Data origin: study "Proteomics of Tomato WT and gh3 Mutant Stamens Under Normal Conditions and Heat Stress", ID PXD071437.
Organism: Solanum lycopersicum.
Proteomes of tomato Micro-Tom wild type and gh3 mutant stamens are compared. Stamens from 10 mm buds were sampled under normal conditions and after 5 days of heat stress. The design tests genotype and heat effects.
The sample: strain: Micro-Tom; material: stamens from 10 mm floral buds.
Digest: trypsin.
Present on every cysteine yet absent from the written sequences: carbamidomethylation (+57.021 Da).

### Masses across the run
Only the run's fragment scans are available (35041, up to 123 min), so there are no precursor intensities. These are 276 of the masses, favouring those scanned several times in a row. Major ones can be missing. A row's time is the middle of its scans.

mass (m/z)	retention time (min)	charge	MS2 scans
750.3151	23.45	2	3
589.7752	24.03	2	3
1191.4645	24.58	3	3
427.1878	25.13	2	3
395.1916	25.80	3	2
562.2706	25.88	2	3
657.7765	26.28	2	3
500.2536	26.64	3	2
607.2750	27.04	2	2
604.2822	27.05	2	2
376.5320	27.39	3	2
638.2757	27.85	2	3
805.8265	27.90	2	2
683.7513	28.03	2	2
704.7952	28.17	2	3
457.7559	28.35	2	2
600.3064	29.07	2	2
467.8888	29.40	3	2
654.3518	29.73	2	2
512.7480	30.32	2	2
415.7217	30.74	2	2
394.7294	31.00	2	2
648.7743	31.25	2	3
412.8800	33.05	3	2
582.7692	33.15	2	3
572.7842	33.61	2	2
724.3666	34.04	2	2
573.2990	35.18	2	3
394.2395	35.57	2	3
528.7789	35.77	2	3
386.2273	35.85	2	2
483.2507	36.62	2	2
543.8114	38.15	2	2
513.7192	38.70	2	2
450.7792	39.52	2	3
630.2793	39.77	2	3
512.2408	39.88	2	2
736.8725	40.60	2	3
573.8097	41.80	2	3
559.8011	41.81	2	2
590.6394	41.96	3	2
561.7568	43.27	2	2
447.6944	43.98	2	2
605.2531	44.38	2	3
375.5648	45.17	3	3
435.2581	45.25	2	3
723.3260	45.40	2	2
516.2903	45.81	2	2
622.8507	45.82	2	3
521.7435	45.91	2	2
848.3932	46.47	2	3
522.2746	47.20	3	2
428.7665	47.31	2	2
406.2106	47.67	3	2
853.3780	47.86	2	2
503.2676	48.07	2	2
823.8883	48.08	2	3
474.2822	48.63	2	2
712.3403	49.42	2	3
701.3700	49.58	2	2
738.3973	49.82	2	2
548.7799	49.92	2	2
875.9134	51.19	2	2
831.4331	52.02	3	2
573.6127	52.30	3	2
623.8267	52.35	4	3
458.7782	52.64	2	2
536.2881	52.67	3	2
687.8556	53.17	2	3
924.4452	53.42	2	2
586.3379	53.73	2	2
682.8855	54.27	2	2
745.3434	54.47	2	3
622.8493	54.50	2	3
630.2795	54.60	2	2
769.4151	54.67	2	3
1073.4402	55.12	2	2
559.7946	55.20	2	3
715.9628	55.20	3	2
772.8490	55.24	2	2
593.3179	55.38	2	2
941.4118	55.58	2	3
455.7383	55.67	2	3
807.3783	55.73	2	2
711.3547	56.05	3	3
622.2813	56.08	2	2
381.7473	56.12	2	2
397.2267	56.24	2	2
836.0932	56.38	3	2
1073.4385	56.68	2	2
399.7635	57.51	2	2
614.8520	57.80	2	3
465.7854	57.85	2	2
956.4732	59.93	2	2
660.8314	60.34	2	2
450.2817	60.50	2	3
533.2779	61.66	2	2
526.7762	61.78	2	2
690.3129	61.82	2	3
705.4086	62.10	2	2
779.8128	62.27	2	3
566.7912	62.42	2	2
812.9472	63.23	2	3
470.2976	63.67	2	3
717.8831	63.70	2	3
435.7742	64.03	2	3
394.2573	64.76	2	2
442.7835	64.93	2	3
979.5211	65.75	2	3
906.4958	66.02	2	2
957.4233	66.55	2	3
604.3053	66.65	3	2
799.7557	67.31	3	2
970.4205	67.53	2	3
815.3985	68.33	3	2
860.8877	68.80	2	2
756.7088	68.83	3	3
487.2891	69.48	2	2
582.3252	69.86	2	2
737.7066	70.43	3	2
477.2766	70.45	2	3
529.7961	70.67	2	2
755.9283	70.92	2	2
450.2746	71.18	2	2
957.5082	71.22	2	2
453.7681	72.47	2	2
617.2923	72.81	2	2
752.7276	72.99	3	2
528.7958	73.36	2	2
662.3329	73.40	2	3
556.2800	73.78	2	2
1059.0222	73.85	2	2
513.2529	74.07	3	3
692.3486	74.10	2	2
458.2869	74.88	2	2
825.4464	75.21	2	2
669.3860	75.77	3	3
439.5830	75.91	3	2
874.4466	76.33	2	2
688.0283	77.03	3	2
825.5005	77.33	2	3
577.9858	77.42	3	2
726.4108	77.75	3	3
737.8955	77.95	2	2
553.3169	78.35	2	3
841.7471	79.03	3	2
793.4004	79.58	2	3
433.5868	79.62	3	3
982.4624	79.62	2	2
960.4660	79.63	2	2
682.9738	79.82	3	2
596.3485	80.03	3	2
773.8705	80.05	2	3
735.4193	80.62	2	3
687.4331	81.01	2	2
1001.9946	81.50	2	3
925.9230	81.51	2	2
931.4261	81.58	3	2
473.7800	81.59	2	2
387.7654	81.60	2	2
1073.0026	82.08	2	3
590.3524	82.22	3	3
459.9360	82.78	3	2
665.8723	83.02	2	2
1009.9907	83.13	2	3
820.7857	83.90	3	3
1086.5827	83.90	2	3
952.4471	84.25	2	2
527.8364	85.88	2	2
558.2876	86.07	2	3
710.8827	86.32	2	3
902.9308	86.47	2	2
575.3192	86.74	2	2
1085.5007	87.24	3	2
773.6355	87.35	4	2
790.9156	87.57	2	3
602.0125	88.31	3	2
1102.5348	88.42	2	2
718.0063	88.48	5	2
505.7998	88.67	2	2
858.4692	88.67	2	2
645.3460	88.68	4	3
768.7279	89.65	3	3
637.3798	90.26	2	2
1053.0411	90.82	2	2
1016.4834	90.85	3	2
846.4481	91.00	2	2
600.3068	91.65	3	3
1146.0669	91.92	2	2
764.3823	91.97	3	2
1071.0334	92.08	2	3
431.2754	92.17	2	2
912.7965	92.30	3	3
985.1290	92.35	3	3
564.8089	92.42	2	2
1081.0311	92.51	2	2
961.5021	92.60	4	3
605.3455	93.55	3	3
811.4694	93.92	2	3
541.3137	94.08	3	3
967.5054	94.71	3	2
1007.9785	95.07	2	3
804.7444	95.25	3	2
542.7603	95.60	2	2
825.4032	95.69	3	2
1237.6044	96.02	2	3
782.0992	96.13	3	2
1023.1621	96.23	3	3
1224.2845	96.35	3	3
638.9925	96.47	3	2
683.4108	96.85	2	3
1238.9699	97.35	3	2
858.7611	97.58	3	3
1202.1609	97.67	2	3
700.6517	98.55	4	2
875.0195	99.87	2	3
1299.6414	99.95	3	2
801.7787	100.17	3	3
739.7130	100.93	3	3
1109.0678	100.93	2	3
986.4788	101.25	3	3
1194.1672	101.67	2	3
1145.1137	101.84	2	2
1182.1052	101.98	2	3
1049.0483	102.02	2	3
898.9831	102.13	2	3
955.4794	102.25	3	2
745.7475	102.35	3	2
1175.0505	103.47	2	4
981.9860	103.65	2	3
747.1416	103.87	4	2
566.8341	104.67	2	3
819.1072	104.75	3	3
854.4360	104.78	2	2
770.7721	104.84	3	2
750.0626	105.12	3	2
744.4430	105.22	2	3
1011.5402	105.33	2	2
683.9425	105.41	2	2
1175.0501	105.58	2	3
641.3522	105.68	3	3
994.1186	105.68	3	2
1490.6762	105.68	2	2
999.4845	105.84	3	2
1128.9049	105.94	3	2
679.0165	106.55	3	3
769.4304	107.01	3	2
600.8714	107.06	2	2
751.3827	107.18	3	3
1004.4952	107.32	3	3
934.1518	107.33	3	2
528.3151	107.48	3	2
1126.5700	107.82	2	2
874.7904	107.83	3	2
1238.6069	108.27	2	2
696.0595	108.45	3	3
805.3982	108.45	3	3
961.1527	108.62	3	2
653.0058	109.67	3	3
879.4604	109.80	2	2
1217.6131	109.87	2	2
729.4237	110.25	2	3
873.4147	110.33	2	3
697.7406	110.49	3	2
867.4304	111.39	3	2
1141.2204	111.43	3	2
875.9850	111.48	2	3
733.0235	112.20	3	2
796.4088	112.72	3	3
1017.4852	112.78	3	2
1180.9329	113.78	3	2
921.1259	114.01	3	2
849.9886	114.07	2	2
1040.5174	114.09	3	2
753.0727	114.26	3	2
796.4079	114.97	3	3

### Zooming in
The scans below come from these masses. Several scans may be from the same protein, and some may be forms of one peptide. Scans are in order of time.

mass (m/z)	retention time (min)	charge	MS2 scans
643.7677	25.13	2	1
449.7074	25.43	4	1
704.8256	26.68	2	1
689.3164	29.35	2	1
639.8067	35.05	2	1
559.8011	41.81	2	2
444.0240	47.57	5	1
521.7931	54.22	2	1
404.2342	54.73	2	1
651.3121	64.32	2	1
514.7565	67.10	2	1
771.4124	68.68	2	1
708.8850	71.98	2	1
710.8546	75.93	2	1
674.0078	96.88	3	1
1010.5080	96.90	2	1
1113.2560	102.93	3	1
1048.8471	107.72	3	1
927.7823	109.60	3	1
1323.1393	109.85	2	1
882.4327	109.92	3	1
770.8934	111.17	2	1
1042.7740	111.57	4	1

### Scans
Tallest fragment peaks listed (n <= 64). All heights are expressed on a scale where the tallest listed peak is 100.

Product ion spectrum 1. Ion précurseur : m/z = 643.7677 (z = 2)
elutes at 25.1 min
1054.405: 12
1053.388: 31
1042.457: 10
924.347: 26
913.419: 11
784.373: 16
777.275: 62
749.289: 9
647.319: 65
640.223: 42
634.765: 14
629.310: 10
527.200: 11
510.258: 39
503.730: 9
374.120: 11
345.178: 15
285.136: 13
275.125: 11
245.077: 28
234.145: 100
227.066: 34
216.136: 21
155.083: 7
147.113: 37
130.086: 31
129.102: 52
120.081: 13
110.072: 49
Best match: [Acetyl]-SDEEHHFESK
How sure: 0.99
Lower-ranked matches: none in contention
Protein: Eukaryotic translation initiation factor 5A-2 (Q9AXQ5)
Fragment ions:
1054.405: 12 <unknown>
1053.388: 31 <b8>
1042.457: 10 <y8>
924.347: 26 <b7>
913.419: 11 <y7>
784.373: 16 <y6>
777.275: 62 <b6>
749.289: 9 <a6>
647.319: 65 <y5>
640.223: 42 <b5>
634.765: 14 <precursor-H2O^2>
629.310: 10 <y5-H2O>
527.200: 11 <b8^2>
510.258: 39 <y4>
503.730: 9 <unknown>
374.120: 11 <b3>
345.178: 15 <y3-H2O>
285.136: 13 <internal HF>
275.125: 11 <internal HH>
245.077: 28 <b2>
234.145: 100 <y2>
227.066: 34 <b2-H2O>
216.136: 21 <y2-H2O>
155.083: 7 <unknown>
147.113: 37 <y1>
130.086: 31 <y1-NH3>
129.102: 52 <y1-H2O>
120.081: 13 <imm(F)>
110.072: 49 <imm(H)>

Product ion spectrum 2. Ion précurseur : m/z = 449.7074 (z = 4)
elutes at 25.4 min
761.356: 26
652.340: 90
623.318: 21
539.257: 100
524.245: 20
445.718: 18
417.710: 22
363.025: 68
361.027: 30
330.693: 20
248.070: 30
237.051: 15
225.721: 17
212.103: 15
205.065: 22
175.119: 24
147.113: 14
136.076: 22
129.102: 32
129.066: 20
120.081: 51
Best match: no reliable match

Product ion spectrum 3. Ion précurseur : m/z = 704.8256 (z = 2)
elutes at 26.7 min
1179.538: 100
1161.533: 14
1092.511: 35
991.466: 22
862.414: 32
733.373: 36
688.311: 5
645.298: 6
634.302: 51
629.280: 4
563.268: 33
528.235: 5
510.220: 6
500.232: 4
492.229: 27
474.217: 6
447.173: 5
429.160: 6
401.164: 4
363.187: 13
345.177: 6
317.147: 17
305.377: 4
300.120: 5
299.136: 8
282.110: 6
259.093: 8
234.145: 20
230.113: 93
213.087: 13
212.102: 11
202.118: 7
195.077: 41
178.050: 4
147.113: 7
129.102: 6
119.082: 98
Best match: TQSTEEVAAEESK
How sure: 0.99
Lower-ranked matches: none in contention
Protein: Signal peptide peptidase (LOC101258684, A0A3Q7ESI2)
Fragment ions:
1179.538: 100 <y11>
1161.533: 14 <y11-H2O>
1092.511: 35 <y10>
991.466: 22 <y9>
862.414: 32 <y8>
733.373: 36 <y7>
688.311: 5 <unknown>
645.298: 6 <y12-H2O^2>
634.302: 51 <y6>
629.280: 4 <unknown>
563.268: 33 <y5>
528.235: 5 <unknown>
510.220: 6 <unknown>
500.232: 4 <unknown>
492.229: 27 <y4>
474.217: 6 <y4-H2O>
447.173: 5 <internal STEE>
429.160: 6 <unknown>
401.164: 4 <b4-NH3>
363.187: 13 <y3>
345.177: 6 <y3-H2O>
317.147: 17 <b3>
305.377: 4 <unknown>
300.120: 5 <b3-NH3>
299.136: 8 <b3-H2O>
282.110: 6 <unknown>
259.093: 8 <internal EE>
234.145: 20 <y2>
230.113: 93 <b2>
213.087: 13 <b2-NH3>
212.102: 11 <b2-H2O>
202.118: 7 <a2>
195.077: 41 <unknown>
178.050: 4 <unknown>
147.113: 7 <y1>
129.102: 6 <y1-H2O>
119.082: 98 <unknown>

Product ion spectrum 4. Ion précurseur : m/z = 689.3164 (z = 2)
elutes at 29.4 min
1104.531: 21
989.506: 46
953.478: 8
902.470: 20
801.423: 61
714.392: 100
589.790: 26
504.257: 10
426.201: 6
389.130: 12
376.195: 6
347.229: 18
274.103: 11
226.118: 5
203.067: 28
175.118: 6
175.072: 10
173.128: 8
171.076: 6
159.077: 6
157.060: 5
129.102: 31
Best match: SDADSTSPLQNSR
How sure: 0.99
Lower-ranked matches: none in contention
Protein: WEB family protein, chloroplastic (A0A3Q7FQA1)
Fragment ions:
1104.531: 21 <y10>
989.506: 46 <y9>
953.478: 8 <unknown>
902.470: 20 <y8>
801.423: 61 <y7>
714.392: 100 <y6>
589.790: 26 <unknown>
504.257: 10 <y4>
426.201: 6 <unknown>
389.130: 12 <b4>
376.195: 6 <y3>
347.229: 18 <unknown>
274.103: 11 <b3>
226.118: 5 <unknown>
203.067: 28 <b2>
175.118: 6 <y1>
175.072: 10 <a2>
173.128: 8 <unknown>
171.076: 6 <unknown>
159.077: 6 <unknown>
157.060: 5 <unknown>
129.102: 31 <unknown>

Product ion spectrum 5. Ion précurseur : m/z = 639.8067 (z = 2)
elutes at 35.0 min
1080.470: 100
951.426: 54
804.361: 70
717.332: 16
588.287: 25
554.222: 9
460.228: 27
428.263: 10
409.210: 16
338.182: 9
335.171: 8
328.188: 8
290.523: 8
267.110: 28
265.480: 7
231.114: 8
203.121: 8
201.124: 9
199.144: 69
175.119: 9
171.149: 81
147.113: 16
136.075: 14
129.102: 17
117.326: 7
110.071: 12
Best match: VVEFSEQNGGGR
How sure: 0.99
Lower-ranked matches: none in contention
Protein: WEB family protein, chloroplastic (A0A3Q7FQA1)
Fragment ions:
1080.470: 100 <y10>
951.426: 54 <y9>
804.361: 70 <y8>
717.332: 16 <y7>
588.287: 25 <y6>
554.222: 9 <unknown>
460.228: 27 <y5>
428.263: 10 <unknown>
409.210: 16 <unknown>
338.182: 9 <unknown>
335.171: 8 <unknown>
328.188: 8 <b3>
290.523: 8 <unknown>
267.110: 28 <unknown>
265.480: 7 <unknown>
231.114: 8 <unknown>
203.121: 8 <unknown>
201.124: 9 <unknown>
199.144: 69 <b2>
175.119: 9 <y1>
171.149: 81 <a2>
147.113: 16 <unknown>
136.075: 14 <unknown>
129.102: 17 <unknown>
117.326: 7 <unknown>
110.071: 12 <unknown>

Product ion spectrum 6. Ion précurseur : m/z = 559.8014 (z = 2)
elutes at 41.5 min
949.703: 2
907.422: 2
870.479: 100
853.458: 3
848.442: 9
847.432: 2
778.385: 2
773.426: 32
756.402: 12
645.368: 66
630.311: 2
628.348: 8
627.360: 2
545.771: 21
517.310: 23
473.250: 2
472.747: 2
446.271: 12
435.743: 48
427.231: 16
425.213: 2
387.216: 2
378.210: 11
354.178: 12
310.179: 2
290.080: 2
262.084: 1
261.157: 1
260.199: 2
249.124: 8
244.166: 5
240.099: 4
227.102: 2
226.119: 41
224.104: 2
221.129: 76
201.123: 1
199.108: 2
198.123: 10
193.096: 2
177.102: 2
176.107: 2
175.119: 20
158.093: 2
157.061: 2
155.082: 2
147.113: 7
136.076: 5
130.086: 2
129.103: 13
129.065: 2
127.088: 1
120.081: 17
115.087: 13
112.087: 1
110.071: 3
Best match: TFPQQAGTIR
How sure: 0.99
Lower-ranked matches: none in contention
Protein: Eukaryotic translation initiation factor 5A-2 (Q9AXQ5)
Fragment ions:
949.703: 2 <unknown>
907.422: 2 <unknown>
870.479: 100 <y8>
853.458: 3 <y8-NH3>
848.442: 9 <unknown>
847.432: 2 <unknown>
778.385: 2 <unknown>
773.426: 32 <y7>
756.402: 12 <y7-NH3>
645.368: 66 <y6>
630.311: 2 <unknown>
628.348: 8 <y6-NH3>
627.360: 2 <y6-H2O>
545.771: 21 <unknown>
517.310: 23 <y5>
473.250: 2 <unknown>
472.747: 2 <unknown>
446.271: 12 <y4>
435.743: 48 <y8^2>
427.231: 16 <y8-NH3^2>
425.213: 2 <internal PQQA>
387.216: 2 <y7^2>
378.210: 11 <y7-H2O^2>
354.178: 12 <internal PQQ>
310.179: 2 <unknown>
290.080: 2 <unknown>
262.084: 1 <unknown>
261.157: 1 <unknown>
260.199: 2 <unknown>
249.124: 8 <b2>
244.166: 5 <unknown>
240.099: 4 <unknown>
227.102: 2 <unknown>
226.119: 41 <internal PQ>
224.104: 2 <unknown>
221.129: 76 <a2>
201.123: 1 <unknown>
199.108: 2 <unknown>
198.123: 10 <internal PQ-CO>
193.096: 2 <unknown>
177.102: 2 <unknown>
176.107: 2 <unknown>
175.119: 20 <y1>
158.093: 2 <y1-NH3>
157.061: 2 <unknown>
155.082: 2 <unknown>
147.113: 7 <unknown>
136.076: 5 <unknown>
130.086: 2 <unknown>
129.103: 13 <unknown>
129.065: 2 <internal AG>
127.088: 1 <unknown>
120.081: 17 <imm(F)>
115.087: 13 <unknown>
112.087: 1 <imm(R-NH3)>
110.071: 3 <unknown>

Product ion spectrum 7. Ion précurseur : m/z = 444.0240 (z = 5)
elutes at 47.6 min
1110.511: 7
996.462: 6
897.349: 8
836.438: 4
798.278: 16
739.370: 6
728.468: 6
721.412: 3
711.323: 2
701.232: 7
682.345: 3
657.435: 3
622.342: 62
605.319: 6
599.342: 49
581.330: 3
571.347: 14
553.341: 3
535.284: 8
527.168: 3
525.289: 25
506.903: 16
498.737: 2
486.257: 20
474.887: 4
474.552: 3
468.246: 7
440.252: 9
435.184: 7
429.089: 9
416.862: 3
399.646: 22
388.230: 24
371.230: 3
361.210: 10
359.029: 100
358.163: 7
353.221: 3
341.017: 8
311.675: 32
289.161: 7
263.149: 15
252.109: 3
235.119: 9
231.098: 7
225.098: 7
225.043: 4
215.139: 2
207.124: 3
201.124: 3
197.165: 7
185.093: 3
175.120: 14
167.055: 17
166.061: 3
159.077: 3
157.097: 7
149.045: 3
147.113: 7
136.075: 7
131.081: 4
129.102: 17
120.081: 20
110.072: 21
Best match: KLEDIVPSSHNCDVPHVNR
How sure: 0.99
Lower-ranked matches: none in contention
Protein: Eukaryotic translation initiation factor 5A-2 (Q9AXQ5)
Fragment ions:
1110.511: 7 <y9>
996.462: 6 <y8>
897.349: 8 <unknown>
836.438: 4 <y7>
798.278: 16 <unknown>
739.370: 6 <precursor^3>
728.468: 6 <unknown>
721.412: 3 <y6>
711.323: 2 <y12^2>
701.232: 7 <unknown>
682.345: 3 <unknown>
657.435: 3 <unknown>
622.342: 62 <y5>
605.319: 6 <y5-NH3>
599.342: 49 <b5>
581.330: 3 <b5-H2O>
571.347: 14 <a5>
553.341: 3 <unknown>
535.284: 8 <unknown>
527.168: 3 <internal HNCD>
525.289: 25 <y4>
506.903: 16 <y13^3>
498.737: 2 <y8^2>
486.257: 20 <b4>
474.887: 4 <y12^3 M+1>
474.552: 3 <y12^3>
468.246: 7 <b4-H2O>
440.252: 9 <unknown>
435.184: 7 <unknown>
429.089: 9 <unknown>
416.862: 3 <unknown>
399.646: 22 <unknown>
388.230: 24 <y3>
371.230: 3 <b3>
361.210: 10 <y6^2>
359.029: 100 <unknown>
358.163: 7 <internal LED>
353.221: 3 <b3-H2O>
341.017: 8 <unknown>
311.675: 32 <y5^2>
289.161: 7 <y2>
263.149: 15 <y4^2>
252.109: 3 <internal HN>
235.119: 9 <b4-NH3^2>
231.098: 7 <unknown>
225.098: 7 <internal SH>
225.043: 4 <unknown>
215.139: 2 <unknown>
207.124: 3 <unknown>
201.124: 3 <unknown>
197.165: 7 <unknown>
185.093: 3 <internal PS>
175.120: 14 <y1>
167.055: 17 <unknown>
166.061: 3 <unknown>
159.077: 3 <unknown>
157.097: 7 <internal PS-CO>
149.045: 3 <unknown>
147.113: 7 <unknown>
136.075: 7 <unknown>
131.081: 4 <unknown>
129.102: 17 <unknown>
120.081: 20 <unknown>
110.072: 21 <imm(H)>

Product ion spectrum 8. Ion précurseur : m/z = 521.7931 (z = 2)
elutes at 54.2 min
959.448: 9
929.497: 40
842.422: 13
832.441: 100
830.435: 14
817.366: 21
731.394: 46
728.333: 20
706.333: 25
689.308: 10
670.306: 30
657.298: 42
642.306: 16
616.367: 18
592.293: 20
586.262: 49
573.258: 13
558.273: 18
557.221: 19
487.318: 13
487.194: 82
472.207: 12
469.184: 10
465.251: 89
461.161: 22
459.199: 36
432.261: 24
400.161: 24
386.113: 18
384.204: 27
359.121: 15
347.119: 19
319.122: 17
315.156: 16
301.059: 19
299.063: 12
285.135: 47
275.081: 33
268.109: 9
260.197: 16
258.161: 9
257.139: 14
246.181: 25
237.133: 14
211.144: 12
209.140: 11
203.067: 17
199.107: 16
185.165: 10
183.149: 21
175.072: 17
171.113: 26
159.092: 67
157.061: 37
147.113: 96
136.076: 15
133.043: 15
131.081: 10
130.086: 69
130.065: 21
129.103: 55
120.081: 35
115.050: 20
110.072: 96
Best match: LPTDENLLK
How sure: 0.99
Lower-ranked matches: none in contention
Protein: Eukaryotic translation initiation factor 5A-2 (Q9AXQ5)
Fragment ions:
959.448: 9 <unknown>
929.497: 40 <y8>
842.422: 13 <unknown>
832.441: 100 <y7>
830.435: 14 <unknown>
817.366: 21 <unknown>
731.394: 46 <y6>
728.333: 20 <unknown>
706.333: 25 <unknown>
689.308: 10 <unknown>
670.306: 30 <b6>
657.298: 42 <unknown>
642.306: 16 <a6>
616.367: 18 <y5>
592.293: 20 <unknown>
586.262: 49 <unknown>
573.258: 13 <unknown>
558.273: 18 <unknown>
557.221: 19 <internal PTDEN>
487.318: 13 <unknown>
487.194: 82 <unknown>
472.207: 12 <internal DENL>
469.184: 10 <unknown>
465.251: 89 <y8^2>
461.161: 22 <unknown>
459.199: 36 <unknown>
432.261: 24 <unknown>
400.161: 24 <unknown>
386.113: 18 <unknown>
384.204: 27 <unknown>
359.121: 15 <internal DEN>
347.119: 19 <unknown>
319.122: 17 <unknown>
315.156: 16 <unknown>
301.059: 19 <unknown>
299.063: 12 <unknown>
285.135: 47 <unknown>
275.081: 33 <unknown>
268.109: 9 <unknown>
260.197: 16 <y2>
258.161: 9 <unknown>
257.139: 14 <unknown>
246.181: 25 <unknown>
237.133: 14 <unknown>
211.144: 12 <b2>
209.140: 11 <unknown>
203.067: 17 <unknown>
199.107: 16 <unknown>
185.165: 10 <unknown>
183.149: 21 <a2>
175.072: 17 <unknown>
171.113: 26 <unknown>
159.092: 67 <unknown>
157.061: 37 <unknown>
147.113: 96 <y1>
136.076: 15 <unknown>
133.043: 15 <unknown>
131.081: 10 <unknown>
130.086: 69 <y1-NH3>
130.065: 21 <unknown>
129.103: 55 <y1-H2O>
120.081: 35 <unknown>
115.050: 20 <unknown>
110.072: 96 <unknown>
Looks chimeric with: SDFHVAAQNCWVK, charge 3, m/z 521.25; its peaks: b2 203.067, y2 246.181, y3 432.261, b4 487.194, b5 586.262, y4 592.293, b6 657.298, y5 706.333, b7 728.333

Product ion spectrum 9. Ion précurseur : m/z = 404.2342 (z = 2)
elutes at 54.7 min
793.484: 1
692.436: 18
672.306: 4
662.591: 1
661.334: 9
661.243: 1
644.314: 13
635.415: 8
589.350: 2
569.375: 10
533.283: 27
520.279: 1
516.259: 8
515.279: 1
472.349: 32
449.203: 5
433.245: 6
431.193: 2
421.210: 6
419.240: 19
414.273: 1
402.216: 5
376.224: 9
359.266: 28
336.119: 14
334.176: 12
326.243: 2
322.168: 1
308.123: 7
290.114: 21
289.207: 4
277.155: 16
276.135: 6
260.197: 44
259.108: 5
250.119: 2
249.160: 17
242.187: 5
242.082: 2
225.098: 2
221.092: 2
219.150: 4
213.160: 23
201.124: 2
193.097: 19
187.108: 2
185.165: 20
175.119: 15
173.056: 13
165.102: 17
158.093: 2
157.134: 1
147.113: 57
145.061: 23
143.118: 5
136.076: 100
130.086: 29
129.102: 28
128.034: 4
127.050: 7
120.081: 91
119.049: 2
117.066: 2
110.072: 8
Best match: N[Deamidated]GYIVIK
How sure: 0.99
Lower-ranked matches: none in contention
Protein: Eukaryotic translation initiation factor 5A-2 (Q9AXQ5)
Fragment ions:
793.484: 1 <unknown>
692.436: 18 <y6>
672.306: 4 <unknown>
662.591: 1 <unknown>
661.334: 9 <unknown>
661.243: 1 <unknown>
644.314: 13 <unknown>
635.415: 8 <y5>
589.350: 2 <unknown>
569.375: 10 <unknown>
533.283: 27 <unknown>
520.279: 1 <unknown>
516.259: 8 <unknown>
515.279: 1 <unknown>
472.349: 32 <y4>
449.203: 5 <b4>
433.245: 6 <internal GYIV>
431.193: 2 <b4-H2O>
421.210: 6 <a4>
419.240: 19 <unknown>
414.273: 1 <unknown>
402.216: 5 <unknown>
376.224: 9 <internal YIV>
359.266: 28 <y3>
336.119: 14 <b3>
334.176: 12 <internal GYI>
326.243: 2 <internal IVI>
322.168: 1 <unknown>
308.123: 7 <a3>
290.114: 21 <unknown>
289.207: 4 <unknown>
277.155: 16 <internal YI>
276.135: 6 <unknown>
260.197: 44 <y2>
259.108: 5 <unknown>
250.119: 2 <unknown>
249.160: 17 <internal YI-CO>
242.187: 5 <y2-H2O>
242.082: 2 <unknown>
225.098: 2 <unknown>
221.092: 2 <internal GY>
219.150: 4 <unknown>
213.160: 23 <internal IV>
201.124: 2 <unknown>
193.097: 19 <internal GY-CO>
187.108: 2 <unknown>
185.165: 20 <internal IV-CO>
175.119: 15 <unknown>
173.056: 13 <b2>
165.102: 17 <unknown>
158.093: 2 <unknown>
157.134: 1 <unknown>
147.113: 57 <y1>
145.061: 23 <a2>
143.118: 5 <unknown>
136.076: 100 <imm(Y)>
130.086: 29 <y1-NH3>
129.102: 28 <y1-H2O>
128.034: 4 <unknown>
127.050: 7 <unknown>
120.081: 91 <unknown>
119.049: 2 <unknown>
117.066: 2 <unknown>
110.072: 8 <unknown>

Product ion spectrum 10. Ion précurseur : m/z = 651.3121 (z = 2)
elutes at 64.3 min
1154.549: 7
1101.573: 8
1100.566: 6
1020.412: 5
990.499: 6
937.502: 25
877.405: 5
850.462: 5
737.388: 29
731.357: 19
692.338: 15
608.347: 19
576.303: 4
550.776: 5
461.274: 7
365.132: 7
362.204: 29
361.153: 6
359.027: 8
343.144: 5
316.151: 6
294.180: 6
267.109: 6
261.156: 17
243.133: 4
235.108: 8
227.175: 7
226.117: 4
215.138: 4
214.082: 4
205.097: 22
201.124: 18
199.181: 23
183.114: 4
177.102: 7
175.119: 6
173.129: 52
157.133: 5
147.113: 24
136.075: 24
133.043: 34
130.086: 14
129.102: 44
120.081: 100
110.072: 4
Best match: FGCSLEFVTNK
How sure: 0.99
Lower-ranked matches: none in contention
Protein: eRF1/Pelota-like N-terminal domain-containing protein (A0A3Q7H6P4)
Fragment ions:
1154.549: 7 <y10>
1101.573: 8 <unknown>
1100.566: 6 <unknown>
1020.412: 5 <unknown>
990.499: 6 <unknown>
937.502: 25 <y8>
877.405: 5 <unknown>
850.462: 5 <y7>
737.388: 29 <y6>
731.357: 19 <unknown>
692.338: 15 <unknown>
608.347: 19 <y5>
576.303: 4 <unknown>
550.776: 5 <unknown>
461.274: 7 <y4>
365.132: 7 <b3>
362.204: 29 <y3>
361.153: 6 <internal CSL>
359.027: 8 <unknown>
343.144: 5 <internal CSL-H2O>
316.151: 6 <unknown>
294.180: 6 <unknown>
267.109: 6 <unknown>
261.156: 17 <y2>
243.133: 4 <internal LE>
235.108: 8 <unknown>
227.175: 7 <unknown>
226.117: 4 <unknown>
215.138: 4 <internal LE-CO>
214.082: 4 <unknown>
205.097: 22 <b2>
201.124: 18 <internal SL>
199.181: 23 <unknown>
183.114: 4 <internal SL-H2O>
177.102: 7 <a2>
175.119: 6 <unknown>
173.129: 52 <internal SL-CO>
157.133: 5 <unknown>
147.113: 24 <y1>
136.075: 24 <unknown>
133.043: 34 <imm(C(cam))>
130.086: 14 <y1-NH3>
129.102: 44 <y1-H2O>
120.081: 100 <imm(F)>
110.072: 4 <unknown>

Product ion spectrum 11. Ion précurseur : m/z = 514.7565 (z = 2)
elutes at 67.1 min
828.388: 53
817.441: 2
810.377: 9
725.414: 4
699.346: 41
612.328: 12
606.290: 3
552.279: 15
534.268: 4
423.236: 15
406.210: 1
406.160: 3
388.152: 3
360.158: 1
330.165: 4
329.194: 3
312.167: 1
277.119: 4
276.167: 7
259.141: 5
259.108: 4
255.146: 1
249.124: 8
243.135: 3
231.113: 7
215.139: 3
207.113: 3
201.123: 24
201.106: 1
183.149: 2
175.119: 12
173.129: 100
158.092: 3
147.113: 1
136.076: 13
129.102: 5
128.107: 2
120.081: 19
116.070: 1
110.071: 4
Best match: SLEFEFTR
How sure: 0.99
Lower-ranked matches: none in contention
Protein: Signal peptide peptidase (LOC101258684, A0A3Q7ESI2)
Fragment ions:
828.388: 53 <y6>
817.441: 2 <unknown>
810.377: 9 <y6-H2O>
725.414: 4 <unknown>
699.346: 41 <y5>
612.328: 12 <unknown>
606.290: 3 <unknown>
552.279: 15 <y4>
534.268: 4 <y4-H2O>
423.236: 15 <y3>
406.210: 1 <y3-NH3>
406.160: 3 <internal EFE>
388.152: 3 <internal EFE-H2O>
360.158: 1 <unknown>
330.165: 4 <b3>
329.194: 3 <unknown>
312.167: 1 <unknown>
277.119: 4 <internal EF>
276.167: 7 <y2>
259.141: 5 <y2-NH3>
259.108: 4 <internal EF-H2O>
255.146: 1 <unknown>
249.124: 8 <internal FT>
243.135: 3 <internal LE>
231.113: 7 <internal FT-H2O>
215.139: 3 <internal LE-CO>
207.113: 3 <unknown>
201.123: 24 <b2>
201.106: 1 <unknown>
183.149: 2 <unknown>
175.119: 12 <y1>
173.129: 100 <a2>
158.092: 3 <y1-NH3>
147.113: 1 <unknown>
136.076: 13 <unknown>
129.102: 5 <unknown>
128.107: 2 <unknown>
120.081: 19 <imm(F)>
116.070: 1 <unknown>
110.071: 4 <unknown>

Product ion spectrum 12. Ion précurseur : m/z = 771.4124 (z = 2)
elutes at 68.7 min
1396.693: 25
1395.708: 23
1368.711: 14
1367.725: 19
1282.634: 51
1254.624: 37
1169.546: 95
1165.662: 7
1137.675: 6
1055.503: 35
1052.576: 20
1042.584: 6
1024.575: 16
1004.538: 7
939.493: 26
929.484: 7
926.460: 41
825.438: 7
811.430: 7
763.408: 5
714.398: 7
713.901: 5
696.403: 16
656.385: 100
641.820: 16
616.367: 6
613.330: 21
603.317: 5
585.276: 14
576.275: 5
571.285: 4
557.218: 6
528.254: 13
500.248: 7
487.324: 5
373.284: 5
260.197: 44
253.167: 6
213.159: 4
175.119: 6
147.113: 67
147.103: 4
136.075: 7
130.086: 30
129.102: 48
Against scan 8, this peptide measures about 499.24 Da heavier. Recurring here: scan 8's y1, y2, y5 and y8. Moved by the same mass: scan 8's b6 to 1169.546 (b10 here).
Best match: DDLRLPTDENLLK
How sure: 0.99
Lower-ranked matches: none in contention
Protein: Eukaryotic translation initiation factor 5A-2 (Q9AXQ5)
Fragment ions:
1396.693: 25 <unknown>
1395.708: 23 <b12>
1368.711: 14 <unknown>
1367.725: 19 <a12>
1282.634: 51 <b11>
1254.624: 37 <unknown>
1169.546: 95 <b10>
1165.662: 7 <unknown>
1137.675: 6 <unknown>
1055.503: 35 <b9>
1052.576: 20 <unknown>
1042.584: 6 <y9>
1024.575: 16 <y9-H2O>
1004.538: 7 <unknown>
939.493: 26 <unknown>
929.484: 7 <y8>
926.460: 41 <b8>
825.438: 7 <unknown>
811.430: 7 <b7>
763.408: 5 <unknown>
714.398: 7 <y12^2 M+1>
713.901: 5 <y12^2>
696.403: 16 <unknown>
656.385: 100 <y11^2>
641.820: 16 <b11^2>
616.367: 6 <y5>
613.330: 21 <b5>
603.317: 5 <unknown>
585.276: 14 <b10^2>
576.275: 5 <b10-H2O^2>
571.285: 4 <unknown>
557.218: 6 <internal PTDEN>
528.254: 13 <b9^2>
500.248: 7 <b4>
487.324: 5 <y4>
373.284: 5 <y3>
260.197: 44 <y2>
253.167: 6 <unknown>
213.159: 4 <unknown>
175.119: 6 <unknown>
147.113: 67 <y1>
147.103: 4 <unknown>
136.075: 7 <unknown>
130.086: 30 <y1-NH3>
129.102: 48 <y1-H2O>

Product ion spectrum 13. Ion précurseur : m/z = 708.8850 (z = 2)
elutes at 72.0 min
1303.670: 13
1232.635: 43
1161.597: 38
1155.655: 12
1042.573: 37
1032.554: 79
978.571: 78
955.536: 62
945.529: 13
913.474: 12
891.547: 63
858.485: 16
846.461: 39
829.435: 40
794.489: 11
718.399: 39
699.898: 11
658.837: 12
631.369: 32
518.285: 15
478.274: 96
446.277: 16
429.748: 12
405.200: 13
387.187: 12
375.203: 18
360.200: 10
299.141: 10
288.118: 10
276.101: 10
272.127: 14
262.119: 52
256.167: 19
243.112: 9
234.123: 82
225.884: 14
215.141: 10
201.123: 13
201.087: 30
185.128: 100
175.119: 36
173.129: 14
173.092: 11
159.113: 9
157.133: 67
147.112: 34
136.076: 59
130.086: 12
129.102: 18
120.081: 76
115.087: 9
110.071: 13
Best match: LAAESVQSLLEEK
How sure: 0.99
Lower-ranked matches: none in contention
Protein: WEB family protein, chloroplastic (A0A3Q7FQA1)
Fragment ions:
1303.670: 13 <y12>
1232.635: 43 <y11>
1161.597: 38 <y10>
1155.655: 12 <unknown>
1042.573: 37 <unknown>
1032.554: 79 <y9>
978.571: 78 <unknown>
955.536: 62 <unknown>
945.529: 13 <y8>
913.474: 12 <unknown>
891.547: 63 <unknown>
858.485: 16 <unknown>
846.461: 39 <y7>
829.435: 40 <y7-NH3>
794.489: 11 <unknown>
718.399: 39 <y6>
699.898: 11 <unknown>
658.837: 12 <unknown>
631.369: 32 <y5>
518.285: 15 <y4>
478.274: 96 <unknown>
446.277: 16 <unknown>
429.748: 12 <unknown>
405.200: 13 <y3>
387.187: 12 <y3-H2O>
375.203: 18 <unknown>
360.200: 10 <unknown>
299.141: 10 <unknown>
288.118: 10 <internal AES>
276.101: 10 <unknown>
272.127: 14 <internal AAE>
262.119: 52 <unknown>
256.167: 19 <b3>
243.112: 9 <unknown>
234.123: 82 <unknown>
225.884: 14 <unknown>
215.141: 10 <unknown>
201.123: 13 <unknown>
201.087: 30 <unknown>
185.128: 100 <b2>
175.119: 36 <unknown>
173.129: 14 <unknown>
173.092: 11 <unknown>
159.113: 9 <unknown>
157.133: 67 <a2>
147.112: 34 <y1>
136.076: 59 <unknown>
130.086: 12 <y1-NH3>
129.102: 18 <y1-H2O>
120.081: 76 <unknown>
115.087: 9 <unknown>
110.071: 13 <unknown>

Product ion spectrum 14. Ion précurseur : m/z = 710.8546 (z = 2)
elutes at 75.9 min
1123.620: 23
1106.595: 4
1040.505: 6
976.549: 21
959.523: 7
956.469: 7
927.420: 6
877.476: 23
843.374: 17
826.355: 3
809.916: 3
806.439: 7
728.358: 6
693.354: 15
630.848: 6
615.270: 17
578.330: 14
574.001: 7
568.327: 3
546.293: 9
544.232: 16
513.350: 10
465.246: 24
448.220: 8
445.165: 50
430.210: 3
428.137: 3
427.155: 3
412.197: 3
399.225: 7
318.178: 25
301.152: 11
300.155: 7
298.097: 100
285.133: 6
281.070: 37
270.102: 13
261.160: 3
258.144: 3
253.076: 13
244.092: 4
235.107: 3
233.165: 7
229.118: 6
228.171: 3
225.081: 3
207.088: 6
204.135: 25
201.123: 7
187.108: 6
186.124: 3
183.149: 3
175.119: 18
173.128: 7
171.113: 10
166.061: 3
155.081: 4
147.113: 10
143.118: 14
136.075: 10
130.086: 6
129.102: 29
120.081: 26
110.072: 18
Best match: CHFVAIDIFNGK
How sure: 0.99
Lower-ranked matches: none in contention
Protein: Eukaryotic translation initiation factor 5A-2 (Q9AXQ5)
Fragment ions:
1123.620: 23 <y10>
1106.595: 4 <y10-NH3>
1040.505: 6 <unknown>
976.549: 21 <y9>
959.523: 7 <y9-NH3>
956.469: 7 <b8>
927.420: 6 <unknown>
877.476: 23 <y8>
843.374: 17 <b7>
826.355: 3 <unknown>
809.916: 3 <unknown>
806.439: 7 <y7>
728.358: 6 <b6>
693.354: 15 <y6>
630.848: 6 <y11^2>
615.270: 17 <b5>
578.330: 14 <y5>
574.001: 7 <unknown>
568.327: 3 <unknown>
546.293: 9 <unknown>
544.232: 16 <b4>
513.350: 10 <unknown>
465.246: 24 <y4>
448.220: 8 <y4-NH3>
445.165: 50 <b3>
430.210: 3 <unknown>
428.137: 3 <unknown>
427.155: 3 <b3-H2O>
412.197: 3 <unknown>
399.225: 7 <internal VAID>
318.178: 25 <y3>
301.152: 11 <y3-NH3>
300.155: 7 <internal AID>
298.097: 100 <b2>
285.133: 6 <internal HF>
281.070: 37 <unknown>
270.102: 13 <a2>
261.160: 3 <internal IF>
258.144: 3 <unknown>
253.076: 13 <unknown>
244.092: 4 <unknown>
235.107: 3 <unknown>
233.165: 7 <internal IF-CO>
229.118: 6 <internal ID>
228.171: 3 <unknown>
225.081: 3 <unknown>
207.088: 6 <unknown>
204.135: 25 <y2>
201.123: 7 <internal ID-CO>
187.108: 6 <y2-NH3>
186.124: 3 <y2-H2O>
183.149: 3 <unknown>
175.119: 18 <unknown>
173.128: 7 <unknown>
171.113: 10 <internal VA>
166.061: 3 <unknown>
155.081: 4 <unknown>
147.113: 10 <y1>
143.118: 14 <internal VA-CO>
136.075: 10 <unknown>
130.086: 6 <y1-NH3>
129.102: 29 <y1-H2O>
120.081: 26 <imm(F)>
110.072: 18 <imm(H)>

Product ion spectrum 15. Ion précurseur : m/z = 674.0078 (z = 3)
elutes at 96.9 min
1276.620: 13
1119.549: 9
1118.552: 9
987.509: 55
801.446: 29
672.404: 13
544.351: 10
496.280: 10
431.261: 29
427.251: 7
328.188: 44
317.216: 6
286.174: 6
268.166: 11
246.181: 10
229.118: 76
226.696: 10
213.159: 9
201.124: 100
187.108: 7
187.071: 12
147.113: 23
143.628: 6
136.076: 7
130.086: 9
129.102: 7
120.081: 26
Best match: DLVVSVMSAMGEEQINAVK
How sure: 0.99
Lower-ranked matches: none in contention
Protein: Eukaryotic translation initiation factor 5A-2 (Q9AXQ5)
Fragment ions:
1276.620: 13 <y12>
1119.549: 9 <y10 M+1>
1118.552: 9 <y10>
987.509: 55 <y9>
801.446: 29 <y7>
672.404: 13 <y6>
544.351: 10 <y5>
496.280: 10 <b5-H2O>
431.261: 29 <y4>
427.251: 7 <b4>
328.188: 44 <b3>
317.216: 6 <y3>
286.174: 6 <internal VVS>
268.166: 11 <internal VVS-H2O>
246.181: 10 <y2>
229.118: 76 <b2>
226.696: 10 <unknown>
213.159: 9 <internal LV>
201.124: 100 <a2>
187.108: 7 <internal VS>
187.071: 12 <internal GE>
147.113: 23 <y1>
143.628: 6 <unknown>
136.076: 7 <unknown>
130.086: 9 <y1-NH3>
129.102: 7 <y1-H2O>
120.081: 26 <unknown>

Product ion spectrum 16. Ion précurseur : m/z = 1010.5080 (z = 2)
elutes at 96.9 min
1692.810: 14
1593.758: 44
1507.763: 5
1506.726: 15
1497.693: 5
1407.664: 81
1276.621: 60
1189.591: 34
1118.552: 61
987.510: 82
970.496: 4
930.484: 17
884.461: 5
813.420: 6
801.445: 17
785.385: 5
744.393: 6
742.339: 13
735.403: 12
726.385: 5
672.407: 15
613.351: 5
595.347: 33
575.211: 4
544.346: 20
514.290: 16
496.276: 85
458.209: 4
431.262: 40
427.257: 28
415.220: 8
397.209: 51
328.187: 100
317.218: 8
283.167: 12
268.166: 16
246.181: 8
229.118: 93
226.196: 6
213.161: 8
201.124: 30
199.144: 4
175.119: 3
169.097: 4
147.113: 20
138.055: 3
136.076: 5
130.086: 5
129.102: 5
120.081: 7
Same neutral mass as scan 15, at another charge and at about the same time. Recurring here: that scan's y3, y4, y5, y6, y7, y9, y10 and y12.
Best match: DLVVSVMSAMGEEQINAVK
How sure: 0.99
Lower-ranked matches: none in contention
Protein: Eukaryotic translation initiation factor 5A-2 (Q9AXQ5)
Fragment ions:
1692.810: 14 <y16>
1593.758: 44 <y15>
1507.763: 5 <unknown>
1506.726: 15 <y14>
1497.693: 5 <unknown>
1407.664: 81 <y13>
1276.621: 60 <y12>
1189.591: 34 <y11>
1118.552: 61 <y10>
987.510: 82 <y9>
970.496: 4 <y9-NH3>
930.484: 17 <y8>
884.461: 5 <b9-H2O>
813.420: 6 <b8-H2O>
801.445: 17 <y7>
785.385: 5 <unknown>
744.393: 6 <b7>
742.339: 13 <unknown>
735.403: 12 <unknown>
726.385: 5 <b7-H2O>
672.407: 15 <y6>
613.351: 5 <b6>
595.347: 33 <b6-H2O>
575.211: 4 <unknown>
544.346: 20 <y5>
514.290: 16 <b5>
496.276: 85 <b5-H2O>
458.209: 4 <unknown>
431.262: 40 <y4>
427.257: 28 <b4>
415.220: 8 <unknown>
397.209: 51 <unknown>
328.187: 100 <b3>
317.218: 8 <y3>
283.167: 12 <unknown>
268.166: 16 <unknown>
246.181: 8 <y2>
229.118: 93 <b2>
226.196: 6 <unknown>
213.161: 8 <internal LV>
201.124: 30 <a2>
199.144: 4 <internal VV>
175.119: 3 <unknown>
169.097: 4 <unknown>
147.113: 20 <y1>
138.055: 3 <unknown>
136.076: 5 <unknown>
130.086: 5 <y1-NH3>
129.102: 5 <y1-H2O>
120.081: 7 <unknown>

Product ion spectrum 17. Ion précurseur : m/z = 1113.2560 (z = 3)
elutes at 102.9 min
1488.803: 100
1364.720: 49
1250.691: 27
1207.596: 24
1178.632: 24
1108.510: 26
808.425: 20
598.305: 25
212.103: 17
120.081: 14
Best match: KTAELATQFFINPATSQPNVSGLILAGSADFK picked at isotope +1
How sure: 0.60
Lower-ranked matches: other (0.40)
Protein: a variant or close relative of eRF1/Pelota-like N-terminal domain-containing protein (A0A3Q7H6P4), if the peptide is right
Fragment ions:
1488.803: 100 <y15>
1364.720: 49 <b12>
1250.691: 27 <b11>
1207.596: 24 <unknown>
1178.632: 24 <y12>
1108.510: 26 <unknown>
808.425: 20 <y8>
598.305: 25 <unknown>
212.103: 17 <internal NP>
120.081: 14 <imm(F)>

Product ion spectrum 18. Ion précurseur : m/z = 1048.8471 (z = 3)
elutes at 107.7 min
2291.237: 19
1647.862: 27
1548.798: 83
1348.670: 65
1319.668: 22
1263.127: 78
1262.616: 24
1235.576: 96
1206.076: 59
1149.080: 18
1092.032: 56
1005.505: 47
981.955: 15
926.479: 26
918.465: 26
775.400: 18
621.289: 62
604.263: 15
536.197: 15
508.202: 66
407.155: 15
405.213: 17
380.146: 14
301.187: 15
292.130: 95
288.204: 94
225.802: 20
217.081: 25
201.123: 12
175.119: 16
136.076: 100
Best match: TDYQLIDISEDGFVSLLTESGNTKDDLR
How sure: 0.99
Lower-ranked matches: none in contention
Protein: Eukaryotic translation initiation factor 5A-2 (Q9AXQ5)
Fragment ions:
2291.237: 19 <unknown>
1647.862: 27 <y15>
1548.798: 83 <y14>
1348.670: 65 <y12>
1319.668: 22 <unknown>
1263.127: 78 <unknown>
1262.616: 24 <y23^2>
1235.576: 96 <y11>
1206.076: 59 <y22^2>
1149.080: 18 <unknown>
1092.032: 56 <y20^2>
1005.505: 47 <y9>
981.955: 15 <unknown>
926.479: 26 <y17^2>
918.465: 26 <y8>
775.400: 18 <unknown>
621.289: 62 <b5>
604.263: 15 <b5-NH3>
536.197: 15 <unknown>
508.202: 66 <b4>
407.155: 15 <internal DYQ>
405.213: 17 <internal YQL>
380.146: 14 <b3>
301.187: 15 <unknown>
292.130: 95 <internal YQ>
288.204: 94 <y2>
225.802: 20 <unknown>
217.081: 25 <b2>
201.123: 12 <internal IS>
175.119: 16 <y1>
136.076: 100 <imm(Y)>

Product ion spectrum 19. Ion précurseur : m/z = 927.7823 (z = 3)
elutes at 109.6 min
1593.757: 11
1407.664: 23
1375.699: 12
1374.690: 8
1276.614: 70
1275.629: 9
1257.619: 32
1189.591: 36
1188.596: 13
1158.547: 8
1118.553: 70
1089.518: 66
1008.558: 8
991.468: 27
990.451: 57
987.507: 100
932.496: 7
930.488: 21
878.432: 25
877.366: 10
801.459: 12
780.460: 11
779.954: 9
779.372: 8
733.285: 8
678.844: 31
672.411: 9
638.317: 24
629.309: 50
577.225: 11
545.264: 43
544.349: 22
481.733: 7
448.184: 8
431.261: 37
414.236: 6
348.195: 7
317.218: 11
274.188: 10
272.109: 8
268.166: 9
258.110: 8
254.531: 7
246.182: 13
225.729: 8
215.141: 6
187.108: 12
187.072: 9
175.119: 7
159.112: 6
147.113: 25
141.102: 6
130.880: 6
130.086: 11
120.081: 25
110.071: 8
Compared with scan 15, the neutral mass is about 761.32 Da heavier. The peaks in common include that scan's y3, y4, y5, y6, y7, y9, y10 and y12. Moved by the same mass: that scan's b2 to 990.451 (b9 here), b3 to 1089.518 (b10 here), b4 to 1188.596 (b11 here).
Best match: DGFQEGKDLVVSVMSAMGEEQINAVK
How sure: 0.99
Lower-ranked matches: none in contention
Protein: Eukaryotic translation initiation factor 5A-2 (Q9AXQ5)
Fragment ions:
1593.757: 11 <y15>
1407.664: 23 <y13>
1375.699: 12 <b13 M+1>
1374.690: 8 <b13>
1276.614: 70 <y12>
1275.629: 9 <b12>
1257.619: 32 <b12-H2O>
1189.591: 36 <y11>
1188.596: 13 <b11>
1158.547: 8 <unknown>
1118.553: 70 <y10>
1089.518: 66 <b10>
1008.558: 8 <unknown>
991.468: 27 <unknown>
990.451: 57 <b9>
987.507: 100 <y9>
932.496: 7 <unknown>
930.488: 21 <y8>
878.432: 25 <unknown>
877.366: 10 <b8>
801.459: 12 <y7>
780.460: 11 <unknown>
779.954: 9 <unknown>
779.372: 8 <unknown>
733.285: 8 <unknown>
678.844: 31 <b13-H2O^2>
672.411: 9 <y6>
638.317: 24 <b12^2>
629.309: 50 <b12-H2O^2>
577.225: 11 <b5>
545.264: 43 <b10^2>
544.349: 22 <y5>
481.733: 7 <unknown>
448.184: 8 <b4>
431.261: 37 <y4>
414.236: 6 <y4-NH3>
348.195: 7 <unknown>
317.218: 11 <y3>
274.188: 10 <unknown>
272.109: 8 <unknown>
268.166: 9 <unknown>
258.110: 8 <internal QE>
254.531: 7 <unknown>
246.182: 13 <y2>
225.729: 8 <unknown>
215.141: 6 <unknown>
187.108: 12 <internal VS>
187.072: 9 <internal EG>
175.119: 7 <unknown>
159.112: 6 <y3^2>
147.113: 25 <y1>
141.102: 6 <unknown>
130.880: 6 <unknown>
130.086: 11 <y1-NH3>
120.081: 25 <imm(F)>
110.071: 8 <unknown>

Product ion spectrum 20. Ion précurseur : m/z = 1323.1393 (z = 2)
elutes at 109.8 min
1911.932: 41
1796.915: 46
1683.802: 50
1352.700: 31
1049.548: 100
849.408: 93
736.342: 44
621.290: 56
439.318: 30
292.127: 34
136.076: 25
Best match: TDYQLIDISEDGFVSLLTESGNTK
How sure: 0.90
Lower-ranked matches: none in contention
Protein: Eukaryotic translation initiation factor 5A-2 (Q9AXQ5)
Fragment ions:
1911.932: 41 <y18>
1796.915: 46 <y17>
1683.802: 50 <b15>
1352.700: 31 <y13>
1049.548: 100 <y10>
849.408: 93 <b7>
736.342: 44 <y7>
621.290: 56 <b5>
439.318: 30 <unknown>
292.127: 34 <unknown>
136.076: 25 <imm(Y)>

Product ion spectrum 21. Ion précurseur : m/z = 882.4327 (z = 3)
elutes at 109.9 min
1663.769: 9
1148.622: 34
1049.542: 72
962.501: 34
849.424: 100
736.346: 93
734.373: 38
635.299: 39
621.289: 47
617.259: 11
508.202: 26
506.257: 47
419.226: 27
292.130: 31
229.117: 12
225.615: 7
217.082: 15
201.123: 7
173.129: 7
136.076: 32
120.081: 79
The same neutral mass as scan 20, at another charge and at about the same time. Shared peaks include scan 20's b5, y7 and y10.
Best match: TDYQLIDISEDGFVSLLTESGNTK
How sure: 0.99
Lower-ranked matches: none in contention
Protein: Eukaryotic translation initiation factor 5A-2 (Q9AXQ5)
Fragment ions:
1663.769: 9 <unknown>
1148.622: 34 <y11>
1049.542: 72 <y10>
962.501: 34 <unknown>
849.424: 100 <y8>
736.346: 93 <y7>
734.373: 38 <b6>
635.299: 39 <y6>
621.289: 47 <b5>
617.259: 11 <unknown>
508.202: 26 <b4>
506.257: 47 <y5>
419.226: 27 <y4>
292.130: 31 <internal YQ>
229.117: 12 <internal ID>
225.615: 7 <unknown>
217.082: 15 <b2>
201.123: 7 <internal IS>
173.129: 7 <internal IS-CO>
136.076: 32 <imm(Y)>
120.081: 79 <imm(F)>

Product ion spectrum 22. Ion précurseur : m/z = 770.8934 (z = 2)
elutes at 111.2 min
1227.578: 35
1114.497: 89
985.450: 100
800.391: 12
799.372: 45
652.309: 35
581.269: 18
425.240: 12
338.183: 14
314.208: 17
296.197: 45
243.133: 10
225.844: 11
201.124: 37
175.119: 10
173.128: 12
Best match: LSLLEWFANEYR
How sure: 0.99
Lower-ranked matches: none in contention
Protein: eRF1/Pelota-like N-terminal domain-containing protein (A0A3Q7H6P4)
Fragment ions:
1227.578: 35 <y9>
1114.497: 89 <y8>
985.450: 100 <y7>
800.391: 12 <unknown>
799.372: 45 <y6>
652.309: 35 <y5>
581.269: 18 <y4>
425.240: 12 <unknown>
338.183: 14 <y2>
314.208: 17 <b3>
296.197: 45 <b3-H2O>
243.133: 10 <internal LE>
225.844: 11 <unknown>
201.124: 37 <b2>
175.119: 10 <y1>
173.128: 12 <a2>

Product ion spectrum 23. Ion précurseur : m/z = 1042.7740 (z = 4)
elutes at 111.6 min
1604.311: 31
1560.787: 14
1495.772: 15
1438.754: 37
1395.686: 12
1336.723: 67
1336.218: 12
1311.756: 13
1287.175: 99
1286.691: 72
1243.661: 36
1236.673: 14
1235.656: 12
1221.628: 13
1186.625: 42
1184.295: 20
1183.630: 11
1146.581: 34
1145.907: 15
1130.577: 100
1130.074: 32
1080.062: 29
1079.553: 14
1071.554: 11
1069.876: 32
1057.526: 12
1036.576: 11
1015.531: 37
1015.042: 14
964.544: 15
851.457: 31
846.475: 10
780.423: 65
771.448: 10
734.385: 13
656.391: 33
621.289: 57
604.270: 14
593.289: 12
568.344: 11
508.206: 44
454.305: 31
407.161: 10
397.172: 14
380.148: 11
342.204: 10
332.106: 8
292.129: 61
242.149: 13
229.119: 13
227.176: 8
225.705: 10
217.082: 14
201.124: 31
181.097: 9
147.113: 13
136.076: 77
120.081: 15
Compared with scan 18, the neutral mass is about 1023.55 Da heavier. Recurring here: that scan's b2, b3, b4 and b5. Shifted by that mass: that scan's y2 to 1311.756 (y11 here).
Best match: TDYQLIDISEDGFVSLLTESGNTKDDLRLPTDENLLK
How sure: 0.90
Lower-ranked matches: none in contention
Protein: Eukaryotic translation initiation factor 5A-2 (Q9AXQ5)
Fragment ions:
1604.311: 31 <unknown>
1560.787: 14 <unknown>
1495.772: 15 <y27^2>
1438.754: 37 <unknown>
1395.686: 12 <unknown>
1336.723: 67 <unknown>
1336.218: 12 <y24^2>
1311.756: 13 <y11>
1287.175: 99 <unknown>
1286.691: 72 <y23^2>
1243.661: 36 <unknown>
1236.673: 14 <unknown>
1235.656: 12 <unknown>
1221.628: 13 <unknown>
1186.625: 42 <y21^2>
1184.295: 20 <unknown>
1183.630: 11 <unknown>
1146.581: 34 <b31^3>
1145.907: 15 <unknown>
1130.577: 100 <unknown>
1130.074: 32 <y20^2>
1080.062: 29 <y19^2 M+1>
1079.553: 14 <y19^2>
1071.554: 11 <unknown>
1069.876: 32 <unknown>
1057.526: 12 <unknown>
1036.576: 11 <unknown>
1015.531: 37 <unknown>
1015.042: 14 <y18^2>
964.544: 15 <unknown>
851.457: 31 <unknown>
846.475: 10 <unknown>
780.423: 65 <unknown>
771.448: 10 <unknown>
734.385: 13 <b6>
656.391: 33 <y11^2>
621.289: 57 <b5>
604.270: 14 <b5-NH3>
593.289: 12 <unknown>
568.344: 11 <unknown>
508.206: 44 <b4>
454.305: 31 <unknown>
407.161: 10 <internal DYQ>
397.172: 14 <unknown>
380.148: 11 <b3>
342.204: 10 <internal LID>
332.106: 8 <unknown>
292.129: 61 <unknown>
242.149: 13 <unknown>
229.119: 13 <unknown>
227.176: 8 <unknown>
225.705: 10 <unknown>
217.082: 14 <b2>
201.124: 31 <unknown>
181.097: 9 <unknown>
147.113: 13 <y1>
136.076: 77 <imm(Y)>
120.081: 15 <imm(F)>

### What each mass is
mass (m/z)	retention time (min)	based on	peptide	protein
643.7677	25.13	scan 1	[Acetyl]-SDEEHHFESK	Eukaryotic translation initiation factor 5A-2 (Q9AXQ5)
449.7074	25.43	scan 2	not assigned	-
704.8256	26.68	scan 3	TQSTEEVAAEESK	Signal peptide peptidase (A0A3Q7ESI2)
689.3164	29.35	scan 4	SDADSTSPLQNSR	WEB family protein, chloroplastic (A0A3Q7FQA1)
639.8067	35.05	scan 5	VVEFSEQNGGGR	WEB family protein, chloroplastic (A0A3Q7FQA1)
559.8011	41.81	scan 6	TFPQQAGTIR	Eukaryotic translation initiation factor 5A-2 (Q9AXQ5)
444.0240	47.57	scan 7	KLEDIVPSSHNCDVPHVNR	Eukaryotic translation initiation factor 5A-2 (Q9AXQ5)
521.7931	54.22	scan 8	LPTDENLLK	Eukaryotic translation initiation factor 5A-2 (Q9AXQ5)
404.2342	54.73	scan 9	N[Deamidated]GYIVIK	Eukaryotic translation initiation factor 5A-2 (Q9AXQ5)
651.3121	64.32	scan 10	FGCSLEFVTNK	eRF1/Pelota-like N-terminal domain-containing protein (A0A3Q7H6P4)
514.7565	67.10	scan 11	SLEFEFTR	Signal peptide peptidase (A0A3Q7ESI2)
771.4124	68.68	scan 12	DDLRLPTDENLLK	Eukaryotic translation initiation factor 5A-2 (Q9AXQ5)
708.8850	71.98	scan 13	LAAESVQSLLEEK	WEB family protein, chloroplastic (A0A3Q7FQA1)
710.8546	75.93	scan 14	CHFVAIDIFNGK	Eukaryotic translation initiation factor 5A-2 (Q9AXQ5)
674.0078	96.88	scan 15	DLVVSVMSAMGEEQINAVK	Eukaryotic translation initiation factor 5A-2 (Q9AXQ5)
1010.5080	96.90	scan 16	DLVVSVMSAMGEEQINAVK	Eukaryotic translation initiation factor 5A-2 (Q9AXQ5)
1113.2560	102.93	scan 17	KTAELATQFFINPATSQPNVSGLILAGSADFK picked at isotope +1 (uncertain)	a variant or close relative of eRF1/Pelota-like N-terminal domain-containing protein (A0A3Q7H6P4), if the peptide is right
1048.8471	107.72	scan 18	TDYQLIDISEDGFVSLLTESGNTKDDLR	Eukaryotic translation initiation factor 5A-2 (Q9AXQ5)
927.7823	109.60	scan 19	DGFQEGKDLVVSVMSAMGEEQINAVK	Eukaryotic translation initiation factor 5A-2 (Q9AXQ5)
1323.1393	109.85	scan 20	TDYQLIDISEDGFVSLLTESGNTK	Eukaryotic translation initiation factor 5A-2 (Q9AXQ5)
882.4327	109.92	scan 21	TDYQLIDISEDGFVSLLTESGNTK	Eukaryotic translation initiation factor 5A-2 (Q9AXQ5)
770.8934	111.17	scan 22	LSLLEWFANEYR	eRF1/Pelota-like N-terminal domain-containing protein (A0A3Q7H6P4)
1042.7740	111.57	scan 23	TDYQLIDISEDGFVSLLTESGNTKDDLRLPTDENLLK	Eukaryotic translation initiation factor 5A-2 (Q9AXQ5)

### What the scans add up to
- Scans 1, 6, 7, 8, 9, 12, 14, 15, 16, 18, 19, 20, 21 and 23: 12 peptides of Eukaryotic translation initiation factor 5A-2 (Q9AXQ5). These scans cover residues 2-11, 19-28, 30-36, 58-125 and 129-154 of its 160 residues.
- Scans 3 and 11: 2 peptides of Signal peptide peptidase (LOC101258684, A0A3Q7ESI2). These scans cover residues 132-139 and 324-336 of its 339 residues.
- Scans 4, 5 and 13: 3 peptides of WEB family protein, chloroplastic (A0A3Q7FQA1). These scans cover residues 35-47, 553-565 and 810-821 of its 969 residues.
- Scans 10 and 22: 2 peptides of eRF1/Pelota-like N-terminal domain-containing protein (A0A3Q7H6P4). These scans cover residues 373-384 and 386-396 of its 570 residues. Scan 17 may belong here too.